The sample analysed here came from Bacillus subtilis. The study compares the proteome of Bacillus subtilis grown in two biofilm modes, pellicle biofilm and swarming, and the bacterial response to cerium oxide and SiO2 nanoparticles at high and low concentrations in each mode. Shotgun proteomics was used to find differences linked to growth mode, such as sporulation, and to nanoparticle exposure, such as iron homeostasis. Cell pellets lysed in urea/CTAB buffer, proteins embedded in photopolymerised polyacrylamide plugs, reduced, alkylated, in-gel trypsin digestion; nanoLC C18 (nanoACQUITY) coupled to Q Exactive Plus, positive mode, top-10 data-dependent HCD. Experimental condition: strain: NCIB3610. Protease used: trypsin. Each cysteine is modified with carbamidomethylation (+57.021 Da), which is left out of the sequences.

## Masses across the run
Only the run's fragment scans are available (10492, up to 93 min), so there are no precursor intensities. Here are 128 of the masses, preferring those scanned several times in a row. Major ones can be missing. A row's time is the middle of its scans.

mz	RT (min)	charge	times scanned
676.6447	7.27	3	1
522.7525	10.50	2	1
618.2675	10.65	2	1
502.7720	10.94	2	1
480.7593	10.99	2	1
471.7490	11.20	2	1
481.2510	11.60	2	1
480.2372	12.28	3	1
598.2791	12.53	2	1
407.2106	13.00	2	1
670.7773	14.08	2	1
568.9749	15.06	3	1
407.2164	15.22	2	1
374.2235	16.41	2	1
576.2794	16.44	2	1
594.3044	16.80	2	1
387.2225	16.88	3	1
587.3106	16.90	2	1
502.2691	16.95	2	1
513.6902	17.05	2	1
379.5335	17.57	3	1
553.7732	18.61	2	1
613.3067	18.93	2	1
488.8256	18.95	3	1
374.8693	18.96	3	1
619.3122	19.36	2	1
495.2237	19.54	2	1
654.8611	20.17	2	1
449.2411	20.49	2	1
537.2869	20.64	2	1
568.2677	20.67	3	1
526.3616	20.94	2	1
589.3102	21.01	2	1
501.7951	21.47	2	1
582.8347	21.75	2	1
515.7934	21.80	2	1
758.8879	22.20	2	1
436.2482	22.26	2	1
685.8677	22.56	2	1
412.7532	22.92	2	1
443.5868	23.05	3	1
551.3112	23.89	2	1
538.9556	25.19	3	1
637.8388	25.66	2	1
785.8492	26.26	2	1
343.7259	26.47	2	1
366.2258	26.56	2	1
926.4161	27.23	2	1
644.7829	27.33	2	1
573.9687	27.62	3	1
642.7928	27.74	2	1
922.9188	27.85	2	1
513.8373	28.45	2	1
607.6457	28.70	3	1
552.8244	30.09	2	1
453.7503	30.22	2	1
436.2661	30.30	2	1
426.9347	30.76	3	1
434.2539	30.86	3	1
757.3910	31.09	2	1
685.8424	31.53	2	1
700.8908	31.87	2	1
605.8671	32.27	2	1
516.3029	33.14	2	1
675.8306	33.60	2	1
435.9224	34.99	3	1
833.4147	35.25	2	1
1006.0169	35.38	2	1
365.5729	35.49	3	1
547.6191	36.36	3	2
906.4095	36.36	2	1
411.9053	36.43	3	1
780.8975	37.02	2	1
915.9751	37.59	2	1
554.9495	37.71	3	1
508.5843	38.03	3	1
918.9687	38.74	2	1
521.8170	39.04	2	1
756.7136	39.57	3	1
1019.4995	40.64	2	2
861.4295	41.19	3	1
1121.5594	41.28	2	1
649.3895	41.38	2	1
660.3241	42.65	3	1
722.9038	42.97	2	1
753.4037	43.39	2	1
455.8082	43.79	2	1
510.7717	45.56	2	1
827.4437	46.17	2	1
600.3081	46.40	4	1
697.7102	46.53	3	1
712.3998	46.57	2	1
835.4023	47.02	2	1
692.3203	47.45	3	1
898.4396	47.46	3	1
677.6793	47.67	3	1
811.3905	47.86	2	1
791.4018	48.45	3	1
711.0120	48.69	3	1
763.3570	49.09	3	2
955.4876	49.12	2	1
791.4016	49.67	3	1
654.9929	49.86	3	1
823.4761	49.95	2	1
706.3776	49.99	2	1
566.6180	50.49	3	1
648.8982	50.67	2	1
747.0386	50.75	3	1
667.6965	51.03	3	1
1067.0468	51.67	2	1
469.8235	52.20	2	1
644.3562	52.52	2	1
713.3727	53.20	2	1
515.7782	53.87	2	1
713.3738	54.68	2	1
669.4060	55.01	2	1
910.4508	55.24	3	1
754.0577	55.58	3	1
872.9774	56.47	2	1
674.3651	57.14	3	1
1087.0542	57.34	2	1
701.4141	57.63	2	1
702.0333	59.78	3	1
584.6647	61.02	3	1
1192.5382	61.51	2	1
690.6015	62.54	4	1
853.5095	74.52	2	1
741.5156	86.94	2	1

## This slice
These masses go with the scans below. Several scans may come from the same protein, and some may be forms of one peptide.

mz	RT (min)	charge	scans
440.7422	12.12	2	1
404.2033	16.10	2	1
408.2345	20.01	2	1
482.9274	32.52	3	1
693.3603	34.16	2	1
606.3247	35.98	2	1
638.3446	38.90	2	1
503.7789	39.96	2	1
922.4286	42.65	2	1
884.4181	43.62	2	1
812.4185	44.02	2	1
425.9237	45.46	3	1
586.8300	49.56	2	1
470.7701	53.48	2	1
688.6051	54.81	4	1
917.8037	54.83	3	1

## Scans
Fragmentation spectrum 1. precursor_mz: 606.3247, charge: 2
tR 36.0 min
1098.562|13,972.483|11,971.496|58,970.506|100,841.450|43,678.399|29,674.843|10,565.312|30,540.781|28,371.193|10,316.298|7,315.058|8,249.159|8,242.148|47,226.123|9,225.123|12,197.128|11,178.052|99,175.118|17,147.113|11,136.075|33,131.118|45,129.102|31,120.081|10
Peak labels: {"y1 +R": 175.118, "y4 +NYL": 565.312, "y5 +I": 678.399, "y6 +Y": 841.450, "y7 +E": 970.506, "y8 +Q": 1098.562, "b2 +LQ": 242.148, "b3 +E": 371.193, "y8-H2O²⁺": 540.781, "b2-NH3": 225.123, "Imm-Y": 136.075}
Likeliest peptide: LQEYINYLR
Estimated confidence: near certain, 99%

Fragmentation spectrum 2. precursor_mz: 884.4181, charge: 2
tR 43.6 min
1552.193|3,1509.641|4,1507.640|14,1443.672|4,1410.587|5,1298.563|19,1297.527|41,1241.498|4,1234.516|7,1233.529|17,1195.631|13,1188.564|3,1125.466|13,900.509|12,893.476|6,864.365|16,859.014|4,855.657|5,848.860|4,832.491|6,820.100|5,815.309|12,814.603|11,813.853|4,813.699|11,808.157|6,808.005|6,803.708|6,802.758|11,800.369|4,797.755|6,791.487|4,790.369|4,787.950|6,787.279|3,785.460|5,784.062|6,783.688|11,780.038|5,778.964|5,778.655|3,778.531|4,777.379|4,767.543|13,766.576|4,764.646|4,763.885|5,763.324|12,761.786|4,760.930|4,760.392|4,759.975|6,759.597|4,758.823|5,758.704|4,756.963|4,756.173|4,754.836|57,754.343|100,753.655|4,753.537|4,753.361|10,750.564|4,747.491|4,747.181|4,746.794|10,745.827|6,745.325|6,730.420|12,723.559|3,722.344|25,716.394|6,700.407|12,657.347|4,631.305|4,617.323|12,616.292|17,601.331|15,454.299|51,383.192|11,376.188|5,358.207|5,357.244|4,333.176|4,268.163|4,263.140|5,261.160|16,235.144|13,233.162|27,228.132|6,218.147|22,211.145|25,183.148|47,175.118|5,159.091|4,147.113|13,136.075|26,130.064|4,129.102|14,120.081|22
Peak labels: {"y1 +K": 147.113, "y2 +A": 218.147, "y3 +D": 333.176, "y6 +GPE": 616.292, "y7 +M[+15.9949]": 763.324, "y8 +T": 864.365, "y10 +NF": 1125.466, "y12 +GD": 1297.527, "y13 +I": 1410.587, "y14 +P": 1507.640, "y14²⁺": 754.343, "b2 +FL": 261.160, "b3 +P": 358.207, "y1-H2O": 129.102, "y7-H2O": 745.325, "y8-CH4SO": 800.369, "y12-CH4SO": 1233.529, "y14-CH4SO": 1443.672, "y14-NH3²⁺": 745.827, "a2": 233.162, "internal PIG": 268.163, "internal PIGD": 383.192, "Imm-F": 120.081}
Likeliest peptide: FLPIGDNFTM[+15.9949]GPEDAK
Estimated confidence: near certain, 99%

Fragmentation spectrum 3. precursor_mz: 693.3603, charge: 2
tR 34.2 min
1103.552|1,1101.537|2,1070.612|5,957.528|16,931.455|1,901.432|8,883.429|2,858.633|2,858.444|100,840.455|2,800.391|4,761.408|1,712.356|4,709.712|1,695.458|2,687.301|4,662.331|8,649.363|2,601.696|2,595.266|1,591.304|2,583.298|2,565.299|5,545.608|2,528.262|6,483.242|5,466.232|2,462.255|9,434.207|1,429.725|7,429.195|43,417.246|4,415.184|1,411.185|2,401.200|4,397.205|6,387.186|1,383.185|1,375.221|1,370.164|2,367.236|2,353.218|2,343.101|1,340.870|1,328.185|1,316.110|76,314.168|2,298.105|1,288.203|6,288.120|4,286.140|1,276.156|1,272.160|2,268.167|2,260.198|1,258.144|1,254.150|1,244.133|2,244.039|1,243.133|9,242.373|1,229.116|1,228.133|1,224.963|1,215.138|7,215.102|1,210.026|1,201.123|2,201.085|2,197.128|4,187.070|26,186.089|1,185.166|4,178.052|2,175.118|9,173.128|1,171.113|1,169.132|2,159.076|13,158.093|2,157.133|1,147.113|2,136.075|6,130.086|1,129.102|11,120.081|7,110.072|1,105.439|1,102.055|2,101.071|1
Peak labels: {"y1 +K": 147.113, "y2 +E": 276.156, "y3 +V": 375.221, "y4 +S": 462.255, "y5 +E": 591.304, "y6 +A": 662.331, "y7 +V": 761.408, "y8 +P": 858.444, "y8²⁺": 429.725, "y9 +V": 957.528, "y10 +L": 1070.612, "b2 +DA": 187.070, "b3 +E": 316.110, "b4 +L": 429.195, "b5 +V": 528.262, "y1-H2O": 129.102, "y1-NH3": 130.086, "y2-H2O": 258.144, "y8-H2O": 840.455, "b3-H2O": 298.105, "b4-H2O": 411.185, "a2": 159.076, "a3": 288.120, "a4": 401.200, "internal VP-CO": 169.132, "internal VA": 171.113, "internal VP": 197.128, "internal AE": 201.085, "internal VE-CO": 201.123, "internal EL-CO": 215.138, "internal VE": 229.116, "internal EL": 243.133, "internal AEL": 314.168, "internal VAES": 387.186, "internal PVAE": 397.205, "Imm-E": 102.055}
Likeliest peptide: DAELVPVAESVEK
Estimated confidence: near certain, 99%

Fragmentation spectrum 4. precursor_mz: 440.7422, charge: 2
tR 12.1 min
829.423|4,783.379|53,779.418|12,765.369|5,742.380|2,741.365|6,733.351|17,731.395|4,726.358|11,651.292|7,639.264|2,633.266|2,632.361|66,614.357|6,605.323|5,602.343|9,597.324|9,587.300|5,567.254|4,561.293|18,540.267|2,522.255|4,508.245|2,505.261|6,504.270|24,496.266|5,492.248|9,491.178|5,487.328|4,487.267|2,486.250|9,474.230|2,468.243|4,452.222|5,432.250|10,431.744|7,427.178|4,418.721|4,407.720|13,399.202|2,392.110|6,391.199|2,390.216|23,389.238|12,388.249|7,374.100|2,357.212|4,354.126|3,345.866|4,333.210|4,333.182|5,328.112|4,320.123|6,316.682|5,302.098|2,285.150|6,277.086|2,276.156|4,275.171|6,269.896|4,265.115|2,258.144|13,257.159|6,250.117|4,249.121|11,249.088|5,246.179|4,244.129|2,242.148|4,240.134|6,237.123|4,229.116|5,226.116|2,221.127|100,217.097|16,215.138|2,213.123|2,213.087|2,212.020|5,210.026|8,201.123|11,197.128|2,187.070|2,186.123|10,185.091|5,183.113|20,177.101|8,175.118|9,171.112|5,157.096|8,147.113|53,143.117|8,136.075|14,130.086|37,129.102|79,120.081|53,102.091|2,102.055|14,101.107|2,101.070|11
Peak labels: {"y1 +K": 147.113, "y2 +E": 276.156, "y3 +L": 389.238, "y4 +D": 504.270, "y5 +K": 632.361, "y5²⁺": 316.682, "y6 +F": 779.418, "y6²⁺": 390.216, "b2 +TF": 249.121, "b4 +KD": 492.248, "b5 +L": 605.323, "y1-H2O": 129.102, "y1-NH3": 130.086, "y2-H2O": 258.144, "y4-H2O": 486.250, "y5-H2O": 614.357, "b4-H2O": 474.230, "a2": 221.127, "prec-H2O²⁺": 431.744, "internal DL-CO": 201.123, "internal DL": 229.116, "internal KD": 244.129, "internal KDL": 357.212, "internal FKD": 391.199, "Imm-K": 101.107, "Imm-E": 102.055, "Imm-F": 120.081}
Likeliest peptide: TFKDLEK
Estimated confidence: near certain, 99%

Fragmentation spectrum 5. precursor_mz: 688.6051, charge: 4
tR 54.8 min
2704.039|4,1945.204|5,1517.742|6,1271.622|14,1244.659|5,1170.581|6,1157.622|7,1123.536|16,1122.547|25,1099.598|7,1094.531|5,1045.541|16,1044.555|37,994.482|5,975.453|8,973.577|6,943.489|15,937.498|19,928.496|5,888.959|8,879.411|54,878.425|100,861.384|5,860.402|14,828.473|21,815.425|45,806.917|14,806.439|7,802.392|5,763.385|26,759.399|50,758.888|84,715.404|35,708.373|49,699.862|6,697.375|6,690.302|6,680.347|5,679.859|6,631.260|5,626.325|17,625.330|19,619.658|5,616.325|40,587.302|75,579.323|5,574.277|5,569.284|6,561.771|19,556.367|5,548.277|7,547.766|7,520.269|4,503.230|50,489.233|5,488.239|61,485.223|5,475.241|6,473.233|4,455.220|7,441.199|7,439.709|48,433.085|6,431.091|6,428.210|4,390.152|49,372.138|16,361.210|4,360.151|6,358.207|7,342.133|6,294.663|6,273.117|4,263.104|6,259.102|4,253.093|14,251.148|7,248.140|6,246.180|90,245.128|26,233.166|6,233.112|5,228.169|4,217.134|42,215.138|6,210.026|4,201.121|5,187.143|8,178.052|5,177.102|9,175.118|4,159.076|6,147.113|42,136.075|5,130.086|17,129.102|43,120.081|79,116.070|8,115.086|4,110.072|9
Peak labels: {"y1 +K": 147.113, "y2 +V": 246.180, "y3 +D": 361.210, "y5 +PE": 587.302, "y6 +K": 715.404, "y6²⁺": 358.207, "y7 +I": 828.473, "y9 +TD": 1044.555, "y10 +L": 1157.622, "y10²⁺": 579.323, "y11 +S": 1244.659, "y12²⁺ +N": 679.859, "y13²⁺ +G": 708.373, "y14²⁺ +T": 758.888, "y15²⁺ +L": 815.425, "y16²⁺ +F": 888.959, "y17²⁺ +P": 937.498, "y17³⁺": 625.330, "b2 +DH": 253.093, "b3 +H": 390.152, "b4 +I": 503.230, "b5 +I": 616.325, "b6 +F": 763.385, "b7 +D": 878.425, "b7²⁺": 439.709, "b8 +P": 975.453, "b8²⁺": 488.239, "b9 +F": 1122.547, "b9²⁺": 561.771, "y1-H2O": 129.102, "y1-NH3": 130.086, "y2-H2O": 228.169, "y4-NH3": 473.233, "y5-H2O": 569.284, "y6-H2O": 697.375, "y13-NH3²⁺": 699.862, "y15-H2O²⁺": 806.439, "y15-NH3²⁺": 806.917, "y17-H2O²⁺": 928.496, "b3-H2O": 372.138, "b4-H2O": 485.223, "b7-H2O": 860.402, "a4": 475.241, "internal TG": 159.076, "internal LT-CO": 187.143, "internal LT": 215.138, "internal PF-CO": 217.134, "internal PF": 245.128, "internal HI": 251.148, "internal GNS": 259.102, "internal FD": 263.104, "internal TGN": 273.117, "internal TGNS": 360.151, "internal PEDV": 441.199, "Imm-H": 110.072, "Imm-F": 120.081}
Likeliest peptide: DHHIIFDPFLTGNSLTDIKPEDVK
Estimated confidence: near certain, 99%

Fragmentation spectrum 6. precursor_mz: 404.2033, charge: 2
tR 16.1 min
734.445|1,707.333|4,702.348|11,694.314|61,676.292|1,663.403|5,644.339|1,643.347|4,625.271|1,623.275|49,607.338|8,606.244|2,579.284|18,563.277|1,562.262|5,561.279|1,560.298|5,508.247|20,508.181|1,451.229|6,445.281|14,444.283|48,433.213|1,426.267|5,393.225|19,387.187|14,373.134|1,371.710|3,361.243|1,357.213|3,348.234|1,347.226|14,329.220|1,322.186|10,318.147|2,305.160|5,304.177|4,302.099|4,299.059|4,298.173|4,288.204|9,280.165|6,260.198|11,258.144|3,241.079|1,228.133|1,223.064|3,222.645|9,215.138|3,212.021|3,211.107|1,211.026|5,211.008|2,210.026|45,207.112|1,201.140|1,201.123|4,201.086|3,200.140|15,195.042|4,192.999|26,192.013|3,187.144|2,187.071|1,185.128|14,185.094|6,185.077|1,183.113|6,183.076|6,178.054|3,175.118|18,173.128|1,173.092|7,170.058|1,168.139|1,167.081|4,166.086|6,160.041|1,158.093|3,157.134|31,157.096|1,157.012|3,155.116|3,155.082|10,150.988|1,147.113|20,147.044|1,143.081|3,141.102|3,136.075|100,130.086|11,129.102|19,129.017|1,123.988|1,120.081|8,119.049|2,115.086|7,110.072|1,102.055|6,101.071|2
Peak labels: {"y1 +R": 175.118, "y2 +F": 322.186, "y3 +A": 393.225, "y4 +D": 508.247, "y5 +D": 623.275, "y6 +A": 694.314, "b2 +IA": 185.128, "y1-NH3": 158.093, "y2-H2O": 304.177, "y2-NH3": 305.160, "y5-NH3": 606.244, "a2": 157.134, "internal ADD": 302.099, "internal ADDA": 373.134, "Imm-F": 120.081}
Likeliest peptide: IADDAFR
Estimated confidence: near certain, 99%

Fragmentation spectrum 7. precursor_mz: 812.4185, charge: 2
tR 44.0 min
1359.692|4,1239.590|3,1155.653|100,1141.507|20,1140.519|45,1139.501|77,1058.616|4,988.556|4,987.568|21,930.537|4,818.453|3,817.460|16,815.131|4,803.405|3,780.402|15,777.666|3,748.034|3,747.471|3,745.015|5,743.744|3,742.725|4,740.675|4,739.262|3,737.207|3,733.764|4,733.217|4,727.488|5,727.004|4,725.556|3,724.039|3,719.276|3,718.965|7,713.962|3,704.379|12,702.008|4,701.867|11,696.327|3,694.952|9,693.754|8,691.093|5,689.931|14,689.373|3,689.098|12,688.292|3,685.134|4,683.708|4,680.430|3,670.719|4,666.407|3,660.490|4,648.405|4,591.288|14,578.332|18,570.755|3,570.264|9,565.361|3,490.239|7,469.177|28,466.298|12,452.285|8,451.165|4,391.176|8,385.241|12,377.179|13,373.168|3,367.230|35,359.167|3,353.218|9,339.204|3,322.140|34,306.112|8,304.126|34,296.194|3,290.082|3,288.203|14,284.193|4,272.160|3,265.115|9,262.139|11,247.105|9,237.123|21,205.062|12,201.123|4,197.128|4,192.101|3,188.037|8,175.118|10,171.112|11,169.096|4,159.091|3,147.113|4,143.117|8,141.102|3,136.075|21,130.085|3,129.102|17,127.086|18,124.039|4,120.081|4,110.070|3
Peak labels: {"y1 +K": 147.113, "y2 +D": 262.139, "y3 +E": 391.176, "y4 +V": 490.239, "y5 +T": 591.288, "y6 +L": 704.379, "y7 +L": 817.460, "y8 +I": 930.537, "y9 +G": 987.568, "y10 +A": 1058.616, "y11 +P": 1155.653, "y11²⁺": 578.332, "y13 +GM[+15.9949]": 1359.692, "b2 +YT": 265.115, "b3 +G": 322.140, "b4 +M[+15.9949]": 469.177, "y1-H2O": 129.102, "y1-NH3": 130.085, "y3-H2O": 373.168, "b2-H2O": 247.105, "b3-H2O": 304.126, "b4-H2O": 451.165, "a2": 237.123, "prec-H2O²⁺": 803.405, "internal GIL": 284.193, "internal TGM[+15.9949]": 306.112, "internal PAGI": 339.204, "internal PAGIL": 452.285, "Imm-Y": 136.075}
Likeliest peptide: YTGM[+15.9949]PAGILLTVEDK
Estimated confidence: near certain, 99%

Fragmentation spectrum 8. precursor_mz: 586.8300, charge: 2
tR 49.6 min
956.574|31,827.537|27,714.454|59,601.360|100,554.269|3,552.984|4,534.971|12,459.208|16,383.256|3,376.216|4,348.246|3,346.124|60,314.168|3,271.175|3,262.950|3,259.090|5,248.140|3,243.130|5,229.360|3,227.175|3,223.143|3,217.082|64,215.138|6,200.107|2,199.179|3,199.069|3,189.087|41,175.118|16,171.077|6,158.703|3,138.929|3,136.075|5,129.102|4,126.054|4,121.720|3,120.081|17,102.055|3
Peak labels: {"y6": 714.454, "y7 +L": 827.537, "y8 +E": 956.574, "b2 +SE": 217.082, "b3 +E": 346.124, "b4 +L": 459.208, "y1-H2O": 129.102, "b2-H2O": 199.069, "a2": 189.087, "internal EE": 259.090, "Imm-E": 102.055}
Likeliest peptide: SEELNLVLQK
Estimated confidence: very likely, 85%

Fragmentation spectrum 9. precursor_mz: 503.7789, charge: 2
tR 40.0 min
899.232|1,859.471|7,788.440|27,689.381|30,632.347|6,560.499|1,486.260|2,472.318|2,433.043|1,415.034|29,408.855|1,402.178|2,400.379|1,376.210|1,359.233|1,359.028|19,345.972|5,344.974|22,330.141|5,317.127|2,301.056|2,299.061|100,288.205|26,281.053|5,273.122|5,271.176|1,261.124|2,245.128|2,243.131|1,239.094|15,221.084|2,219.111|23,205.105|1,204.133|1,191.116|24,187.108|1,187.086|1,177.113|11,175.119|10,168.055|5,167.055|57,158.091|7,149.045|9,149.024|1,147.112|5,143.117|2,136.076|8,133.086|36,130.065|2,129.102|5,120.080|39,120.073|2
Peak labels: {"y1 +R": 175.119, "y2 +I": 288.205, "y3 +A": 359.233, "y4 +L": 472.318, "y5 +C": 632.347, "y6 +G": 689.381, "y7 +V": 788.440, "y8 +A": 859.471, "b2 +FA": 219.111, "y1-NH3": 158.091, "y2-NH3": 271.176, "a2": 191.116, "internal VGC": 317.127, "internal GCLA": 402.178, "Imm-F": 120.080}
Likeliest peptide: FAVGCLAIR
Estimated confidence: near certain, 99%

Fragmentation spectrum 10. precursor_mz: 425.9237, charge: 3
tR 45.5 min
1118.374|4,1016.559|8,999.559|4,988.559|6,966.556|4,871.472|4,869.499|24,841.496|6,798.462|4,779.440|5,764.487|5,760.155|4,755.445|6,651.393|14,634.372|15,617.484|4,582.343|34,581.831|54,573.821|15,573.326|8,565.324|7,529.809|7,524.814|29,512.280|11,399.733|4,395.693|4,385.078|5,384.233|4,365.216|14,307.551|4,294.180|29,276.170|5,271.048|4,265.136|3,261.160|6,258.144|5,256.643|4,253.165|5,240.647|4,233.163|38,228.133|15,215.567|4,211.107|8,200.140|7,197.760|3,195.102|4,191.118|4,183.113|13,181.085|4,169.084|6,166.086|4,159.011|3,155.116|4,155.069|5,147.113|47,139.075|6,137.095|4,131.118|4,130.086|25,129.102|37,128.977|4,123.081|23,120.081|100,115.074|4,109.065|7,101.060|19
Peak labels: {"y1 +K": 147.113, "y2 +F": 294.180, "y3 +A": 365.216, "y3²⁺": 183.113, "y4 +F": 512.280, "y4²⁺": 256.643, "y7 +PGI": 779.440, "y9²⁺ +IR": 524.814, "y10²⁺ +N": 581.831, "b2 +LN": 228.133, "b6": 651.393, "b7 +I": 764.487, "b10²⁺ +FAF": 565.324, "y1-H2O": 129.102, "y1-NH3": 130.086, "y2-H2O": 276.170, "y10-NH3²⁺": 573.326, "b2-NH3": 211.107, "b4-NH3²⁺": 240.647, "b6-NH3": 634.372, "a2": 200.140, "internal IF-CO": 233.163, "internal IF": 261.160, "internal NIR": 384.233, "Imm-F": 120.081}
Likeliest peptide: LNIRPGIFAFK
Estimated confidence: near certain, 99%

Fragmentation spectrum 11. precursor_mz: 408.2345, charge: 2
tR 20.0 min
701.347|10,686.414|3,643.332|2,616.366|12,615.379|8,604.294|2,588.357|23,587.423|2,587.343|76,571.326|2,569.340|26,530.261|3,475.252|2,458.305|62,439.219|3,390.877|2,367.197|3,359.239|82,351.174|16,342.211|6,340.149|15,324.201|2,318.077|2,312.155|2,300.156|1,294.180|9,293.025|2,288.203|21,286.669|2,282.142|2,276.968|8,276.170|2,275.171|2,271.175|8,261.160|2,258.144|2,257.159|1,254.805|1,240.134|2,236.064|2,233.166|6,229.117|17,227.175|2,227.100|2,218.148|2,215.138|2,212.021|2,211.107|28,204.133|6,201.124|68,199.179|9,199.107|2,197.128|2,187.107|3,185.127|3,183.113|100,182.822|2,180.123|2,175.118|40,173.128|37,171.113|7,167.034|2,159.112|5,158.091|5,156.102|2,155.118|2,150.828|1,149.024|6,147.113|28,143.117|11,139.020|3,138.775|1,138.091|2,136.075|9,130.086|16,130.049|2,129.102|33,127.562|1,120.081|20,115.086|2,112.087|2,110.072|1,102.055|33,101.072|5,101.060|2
Peak labels: {"y1 +R": 175.118, "y2 +L": 288.203, "y3 +A": 359.239, "y4 +V": 458.305, "y5 +E": 587.343, "y5²⁺": 294.180, "y6 +V": 686.414, "b2 +EV": 229.117, "y1-NH3": 158.091, "y2-NH3": 271.175, "y3-NH3": 342.211, "y5-H2O": 569.340, "b2-H2O": 211.107, "b3-H2O": 340.149, "b4-H2O": 439.219, "a1": 102.055, "a2": 201.124, "internal VA-CO": 143.117, "internal VA": 171.113, "internal AL": 185.127, "internal EVA-H2O": 282.142, "internal EVA": 300.156, "Imm-R-NH3": 112.087}
Likeliest peptide: EVEVALR
Estimated confidence: near certain, 99%

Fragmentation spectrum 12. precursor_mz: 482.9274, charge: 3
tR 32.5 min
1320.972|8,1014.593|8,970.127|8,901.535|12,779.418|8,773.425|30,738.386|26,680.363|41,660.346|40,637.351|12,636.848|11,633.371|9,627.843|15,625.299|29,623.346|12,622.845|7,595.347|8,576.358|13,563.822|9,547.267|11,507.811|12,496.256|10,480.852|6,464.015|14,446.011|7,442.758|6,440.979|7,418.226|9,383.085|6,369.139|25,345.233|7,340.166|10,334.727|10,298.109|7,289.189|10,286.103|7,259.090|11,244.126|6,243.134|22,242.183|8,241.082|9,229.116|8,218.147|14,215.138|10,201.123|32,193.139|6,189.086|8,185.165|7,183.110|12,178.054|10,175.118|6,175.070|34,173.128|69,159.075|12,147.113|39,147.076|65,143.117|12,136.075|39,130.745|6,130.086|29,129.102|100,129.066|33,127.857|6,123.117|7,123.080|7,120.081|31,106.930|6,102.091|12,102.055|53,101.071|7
Peak labels: {"y1 +K": 147.113, "y2 +A": 218.147, "y3 +A": 289.189, "y4 +E": 418.226, "y5 +E": 547.267, "y6 +L": 660.346, "y7 +I": 773.425, "y8 +K": 901.535, "y9 +I": 1014.593, "y9²⁺": 507.811, "y11²⁺ +EE": 636.848, "y12²⁺ +S": 680.363, "b2 +SS": 175.070, "y1-H2O": 129.102, "y1-NH3": 130.086, "y2-NH3": 201.123, "y8-NH3²⁺": 442.758, "y10-NH3²⁺": 563.822, "y11-H2O²⁺": 627.843, "b3-H2O": 286.103, "a2": 147.076, "Imm-E": 102.055, "y11²⁺ 13C": 637.351}
Likeliest peptide: SSEEIKILEEAAK
Estimated confidence: near certain, 99%

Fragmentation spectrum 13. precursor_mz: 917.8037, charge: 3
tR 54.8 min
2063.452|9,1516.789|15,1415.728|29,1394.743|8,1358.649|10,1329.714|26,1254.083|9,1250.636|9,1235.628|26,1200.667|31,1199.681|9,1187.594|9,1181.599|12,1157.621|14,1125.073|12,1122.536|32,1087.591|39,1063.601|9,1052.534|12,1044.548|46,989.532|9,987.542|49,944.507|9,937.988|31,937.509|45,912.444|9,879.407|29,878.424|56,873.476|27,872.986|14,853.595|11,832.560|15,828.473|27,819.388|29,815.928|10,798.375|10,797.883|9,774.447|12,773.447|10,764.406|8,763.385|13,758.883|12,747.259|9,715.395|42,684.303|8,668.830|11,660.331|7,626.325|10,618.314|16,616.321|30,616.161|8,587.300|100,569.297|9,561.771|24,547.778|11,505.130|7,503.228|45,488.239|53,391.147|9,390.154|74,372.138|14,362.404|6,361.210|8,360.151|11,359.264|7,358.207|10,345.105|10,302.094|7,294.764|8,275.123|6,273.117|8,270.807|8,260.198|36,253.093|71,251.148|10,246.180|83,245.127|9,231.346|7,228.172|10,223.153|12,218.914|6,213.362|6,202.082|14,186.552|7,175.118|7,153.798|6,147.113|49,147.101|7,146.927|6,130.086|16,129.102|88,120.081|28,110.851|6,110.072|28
The same neutral mass as scan 5, in a different charge state and at about the same time. The peaks in common include that scan's y5, y6, y6²⁺, y7, y9, y10, y14²⁺ and y17²⁺.
Peak labels: {"y1 +K": 147.113, "y2 +V": 246.180, "y3 +D": 361.210, "y5 +PE": 587.300, "y6 +K": 715.395, "y6²⁺": 358.207, "y7 +I": 828.473, "y9 +TD": 1044.548, "y10 +L": 1157.621, "y13 +GNS": 1415.728, "y14 +T": 1516.789, "y14²⁺": 758.883, "y17²⁺ +PFL": 937.509, "y20²⁺ +IFD": 1125.073, "b2 +DH": 253.093, "b3 +H": 390.154, "b4 +I": 503.228, "b5 +I": 616.321, "b6 +F": 763.385, "b7 +D": 878.424, "b8²⁺ +P": 488.239, "b9 +F": 1122.536, "b9²⁺": 561.771, "b10 +L": 1235.628, "b10²⁺": 618.314, "b11²⁺ +T": 668.830, "b14²⁺ +GNS": 797.883, "y1-H2O": 129.102, "y1-NH3": 130.086, "y2-H2O": 228.172, "y5-H2O": 569.297, "b3-H2O": 372.138, "b21-NH3²⁺": 1187.594, "internal NS": 202.082, "internal HI-CO": 223.153, "internal PF": 245.127, "internal HI": 251.148, "internal TGN": 273.117, "internal HH": 275.123, "internal TGNS": 360.151, "Imm-H": 110.072, "Imm-F": 120.081}
Likeliest peptide: DHHIIFDPFLTGNSLTDIKPEDVK
Estimated confidence: near certain, 99%

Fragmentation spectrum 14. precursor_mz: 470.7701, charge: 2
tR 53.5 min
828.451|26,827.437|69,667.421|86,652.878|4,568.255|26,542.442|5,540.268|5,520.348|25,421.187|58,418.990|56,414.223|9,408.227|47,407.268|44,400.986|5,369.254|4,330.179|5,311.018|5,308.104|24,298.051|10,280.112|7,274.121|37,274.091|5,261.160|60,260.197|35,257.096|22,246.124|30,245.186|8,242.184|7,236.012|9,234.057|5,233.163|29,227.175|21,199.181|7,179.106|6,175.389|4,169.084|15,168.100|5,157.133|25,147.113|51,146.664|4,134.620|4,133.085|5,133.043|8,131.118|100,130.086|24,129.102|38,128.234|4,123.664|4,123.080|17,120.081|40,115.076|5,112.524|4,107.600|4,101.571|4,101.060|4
Peak labels: {"y1 +K": 147.113, "y2 +I": 260.197, "y3 +F": 407.268, "y4 +I": 520.348, "y5 +F": 667.421, "y6 +C": 827.437, "y6²⁺": 414.223, "b2 +LC": 274.121, "b3 +F": 421.187, "y1-H2O": 129.102, "y1-NH3": 130.086, "y2-H2O": 242.184, "a2": 246.124, "internal FI-CO": 233.163, "internal FI": 261.160, "internal CF-CO": 280.112, "internal CF": 308.104, "internal FIF": 408.227, "internal CFIF": 568.255, "Imm-F": 120.081, "Imm-C(cam)": 133.043}
Likeliest peptide: LCFIFIK
Estimated confidence: near certain, 99%

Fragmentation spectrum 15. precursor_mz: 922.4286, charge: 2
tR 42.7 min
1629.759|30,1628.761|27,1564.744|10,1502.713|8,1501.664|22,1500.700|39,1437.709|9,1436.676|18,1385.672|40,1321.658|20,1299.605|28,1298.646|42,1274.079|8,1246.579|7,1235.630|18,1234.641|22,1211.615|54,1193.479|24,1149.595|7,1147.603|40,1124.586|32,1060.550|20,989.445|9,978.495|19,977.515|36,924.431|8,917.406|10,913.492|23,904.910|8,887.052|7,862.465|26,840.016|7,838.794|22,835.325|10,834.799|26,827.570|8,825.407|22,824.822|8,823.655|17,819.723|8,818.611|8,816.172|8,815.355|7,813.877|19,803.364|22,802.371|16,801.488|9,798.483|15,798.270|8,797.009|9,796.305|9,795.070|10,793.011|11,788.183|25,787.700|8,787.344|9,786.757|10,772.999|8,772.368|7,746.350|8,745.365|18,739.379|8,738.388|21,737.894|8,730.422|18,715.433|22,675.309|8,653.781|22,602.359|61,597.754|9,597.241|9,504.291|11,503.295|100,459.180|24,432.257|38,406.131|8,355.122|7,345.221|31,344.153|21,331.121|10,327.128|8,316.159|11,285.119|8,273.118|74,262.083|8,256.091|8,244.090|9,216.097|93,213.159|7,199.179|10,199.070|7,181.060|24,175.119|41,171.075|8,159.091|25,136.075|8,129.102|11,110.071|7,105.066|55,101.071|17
Peak labels: {"y1 +R": 175.119, "y3 +GL": 345.221, "y4 +S": 432.257, "y5 +A": 503.295, "y6 +V": 602.359, "y7 +I": 715.433, "y8 +M[+15.9949]": 862.465, "y9 +D": 977.515, "y10 +F": 1124.586, "y11 +S": 1211.615, "y12 +S": 1298.646, "y13 +S": 1385.672, "y14 +D": 1500.700, "y16 +GA": 1628.761, "b2 +SQ": 216.097, "b3 +G": 273.118, "b4 +A": 344.153, "b5 +D": 459.180, "y8-CH4SO": 798.483, "y11-CH4SO": 1147.603, "y12-CH4SO": 1234.641, "b2-NH3": 199.070, "b3-NH3": 256.091, "b4-NH3": 327.128, "a4": 316.159, "internal IV": 213.159, "Imm-Q": 101.071, "y16 13C": 1629.759}
Likeliest peptide: SQGADSSSFDM[+15.9949]IVASGLR
Estimated confidence: near certain, 99%

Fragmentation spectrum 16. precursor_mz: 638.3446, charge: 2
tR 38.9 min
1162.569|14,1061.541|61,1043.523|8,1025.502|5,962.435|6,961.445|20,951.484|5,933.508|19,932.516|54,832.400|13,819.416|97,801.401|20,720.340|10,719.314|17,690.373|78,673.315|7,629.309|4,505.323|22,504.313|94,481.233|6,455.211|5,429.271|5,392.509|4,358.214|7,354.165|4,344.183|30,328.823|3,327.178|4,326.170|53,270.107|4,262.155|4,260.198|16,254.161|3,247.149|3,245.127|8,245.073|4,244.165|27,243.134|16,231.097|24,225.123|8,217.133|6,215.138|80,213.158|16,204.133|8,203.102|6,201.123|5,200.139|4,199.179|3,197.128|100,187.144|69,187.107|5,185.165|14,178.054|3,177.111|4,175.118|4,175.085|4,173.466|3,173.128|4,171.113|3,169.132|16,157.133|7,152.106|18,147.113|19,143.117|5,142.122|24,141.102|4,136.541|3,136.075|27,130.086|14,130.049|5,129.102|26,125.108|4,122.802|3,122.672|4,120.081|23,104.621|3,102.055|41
Peak labels: {"y1 +K": 147.113, "y2 +L": 260.198, "y4 +PF": 504.313, "y6 +GE": 690.373, "y7 +E": 819.416, "y8 +I": 932.516, "y9 +E": 1061.541, "b2 +LT": 215.138, "b3 +E": 344.183, "y1-H2O": 129.102, "y1-NH3": 130.086, "y7-H2O": 801.401, "y9-H2O": 1043.523, "b2-H2O": 197.128, "b3-H2O": 326.170, "a2": 187.144, "internal TE-CO": 203.102, "internal PF-CO": 217.133, "internal EI-H2O": 225.123, "internal TE": 231.097, "internal EI": 243.134, "internal PF": 245.127, "internal PFL": 358.214, "Imm-E": 102.055, "Imm-F": 120.081}
Likeliest peptide: LTEIEGEPFLK
Estimated confidence: near certain, 99%

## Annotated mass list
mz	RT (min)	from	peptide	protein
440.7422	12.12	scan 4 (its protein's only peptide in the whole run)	TFKDLEK	mdxE (rests on one peptide)
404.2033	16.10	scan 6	IADDAFR	yqhT
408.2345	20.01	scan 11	EVEVALR	yqaR
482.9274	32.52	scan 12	SSEEIKILEEAAK	yqhT
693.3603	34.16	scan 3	DAELVPVAESVEK	yqhT
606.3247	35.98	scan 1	LQEYINYLR	yqaR
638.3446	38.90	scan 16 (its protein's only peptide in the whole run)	LTEIEGEPFLK	cotS (rests on one peptide)
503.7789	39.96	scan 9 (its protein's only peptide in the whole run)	FAVGCLAIR	yutF (rests on one peptide)
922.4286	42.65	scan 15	SQGADSSSFDM[+15.9949]IVASGLR	yqhT
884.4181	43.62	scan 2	FLPIGDNFTM[+15.9949]GPEDAK	ytkL
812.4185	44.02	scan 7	YTGM[+15.9949]PAGILLTVEDK	ytkL
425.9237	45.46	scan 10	LNIRPGIFAFK	mrpE
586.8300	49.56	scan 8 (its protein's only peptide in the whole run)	SEELNLVLQK	sbcC (rests on one peptide)
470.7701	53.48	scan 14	LCFIFIK	mrpE
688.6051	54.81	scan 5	DHHIIFDPFLTGNSLTDIKPEDVK	ytkL
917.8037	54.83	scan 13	DHHIIFDPFLTGNSLTDIKPEDVK	ytkL

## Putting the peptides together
- Scans 1 and 11: 2 peptides of Uncharacterized protein YqaR (yqaR, P45914). These scans cover residues 106-121 of its 154 residues.
- Scans 2, 5, 7 and 13: 3 peptides of UPF0173 metal-dependent hydrolase YtkL (ytkL, Q795U4). These scans cover residues 17-40, 122-136 and 163-178 of its 227 residues.
- Scans 3, 6, 12 and 15: 4 peptides of Uncharacterized peptidase YqhT (yqhT, P54518). These scans cover residues 111-123, 129-148 and 173-190 of its 353 residues.
- Scans 10 and 14: 2 peptides of Na(+)/H(+) antiporter subunit E (mrpE, Q7WY60). These scans cover residues 60-66 and 84-94 of its 158 residues.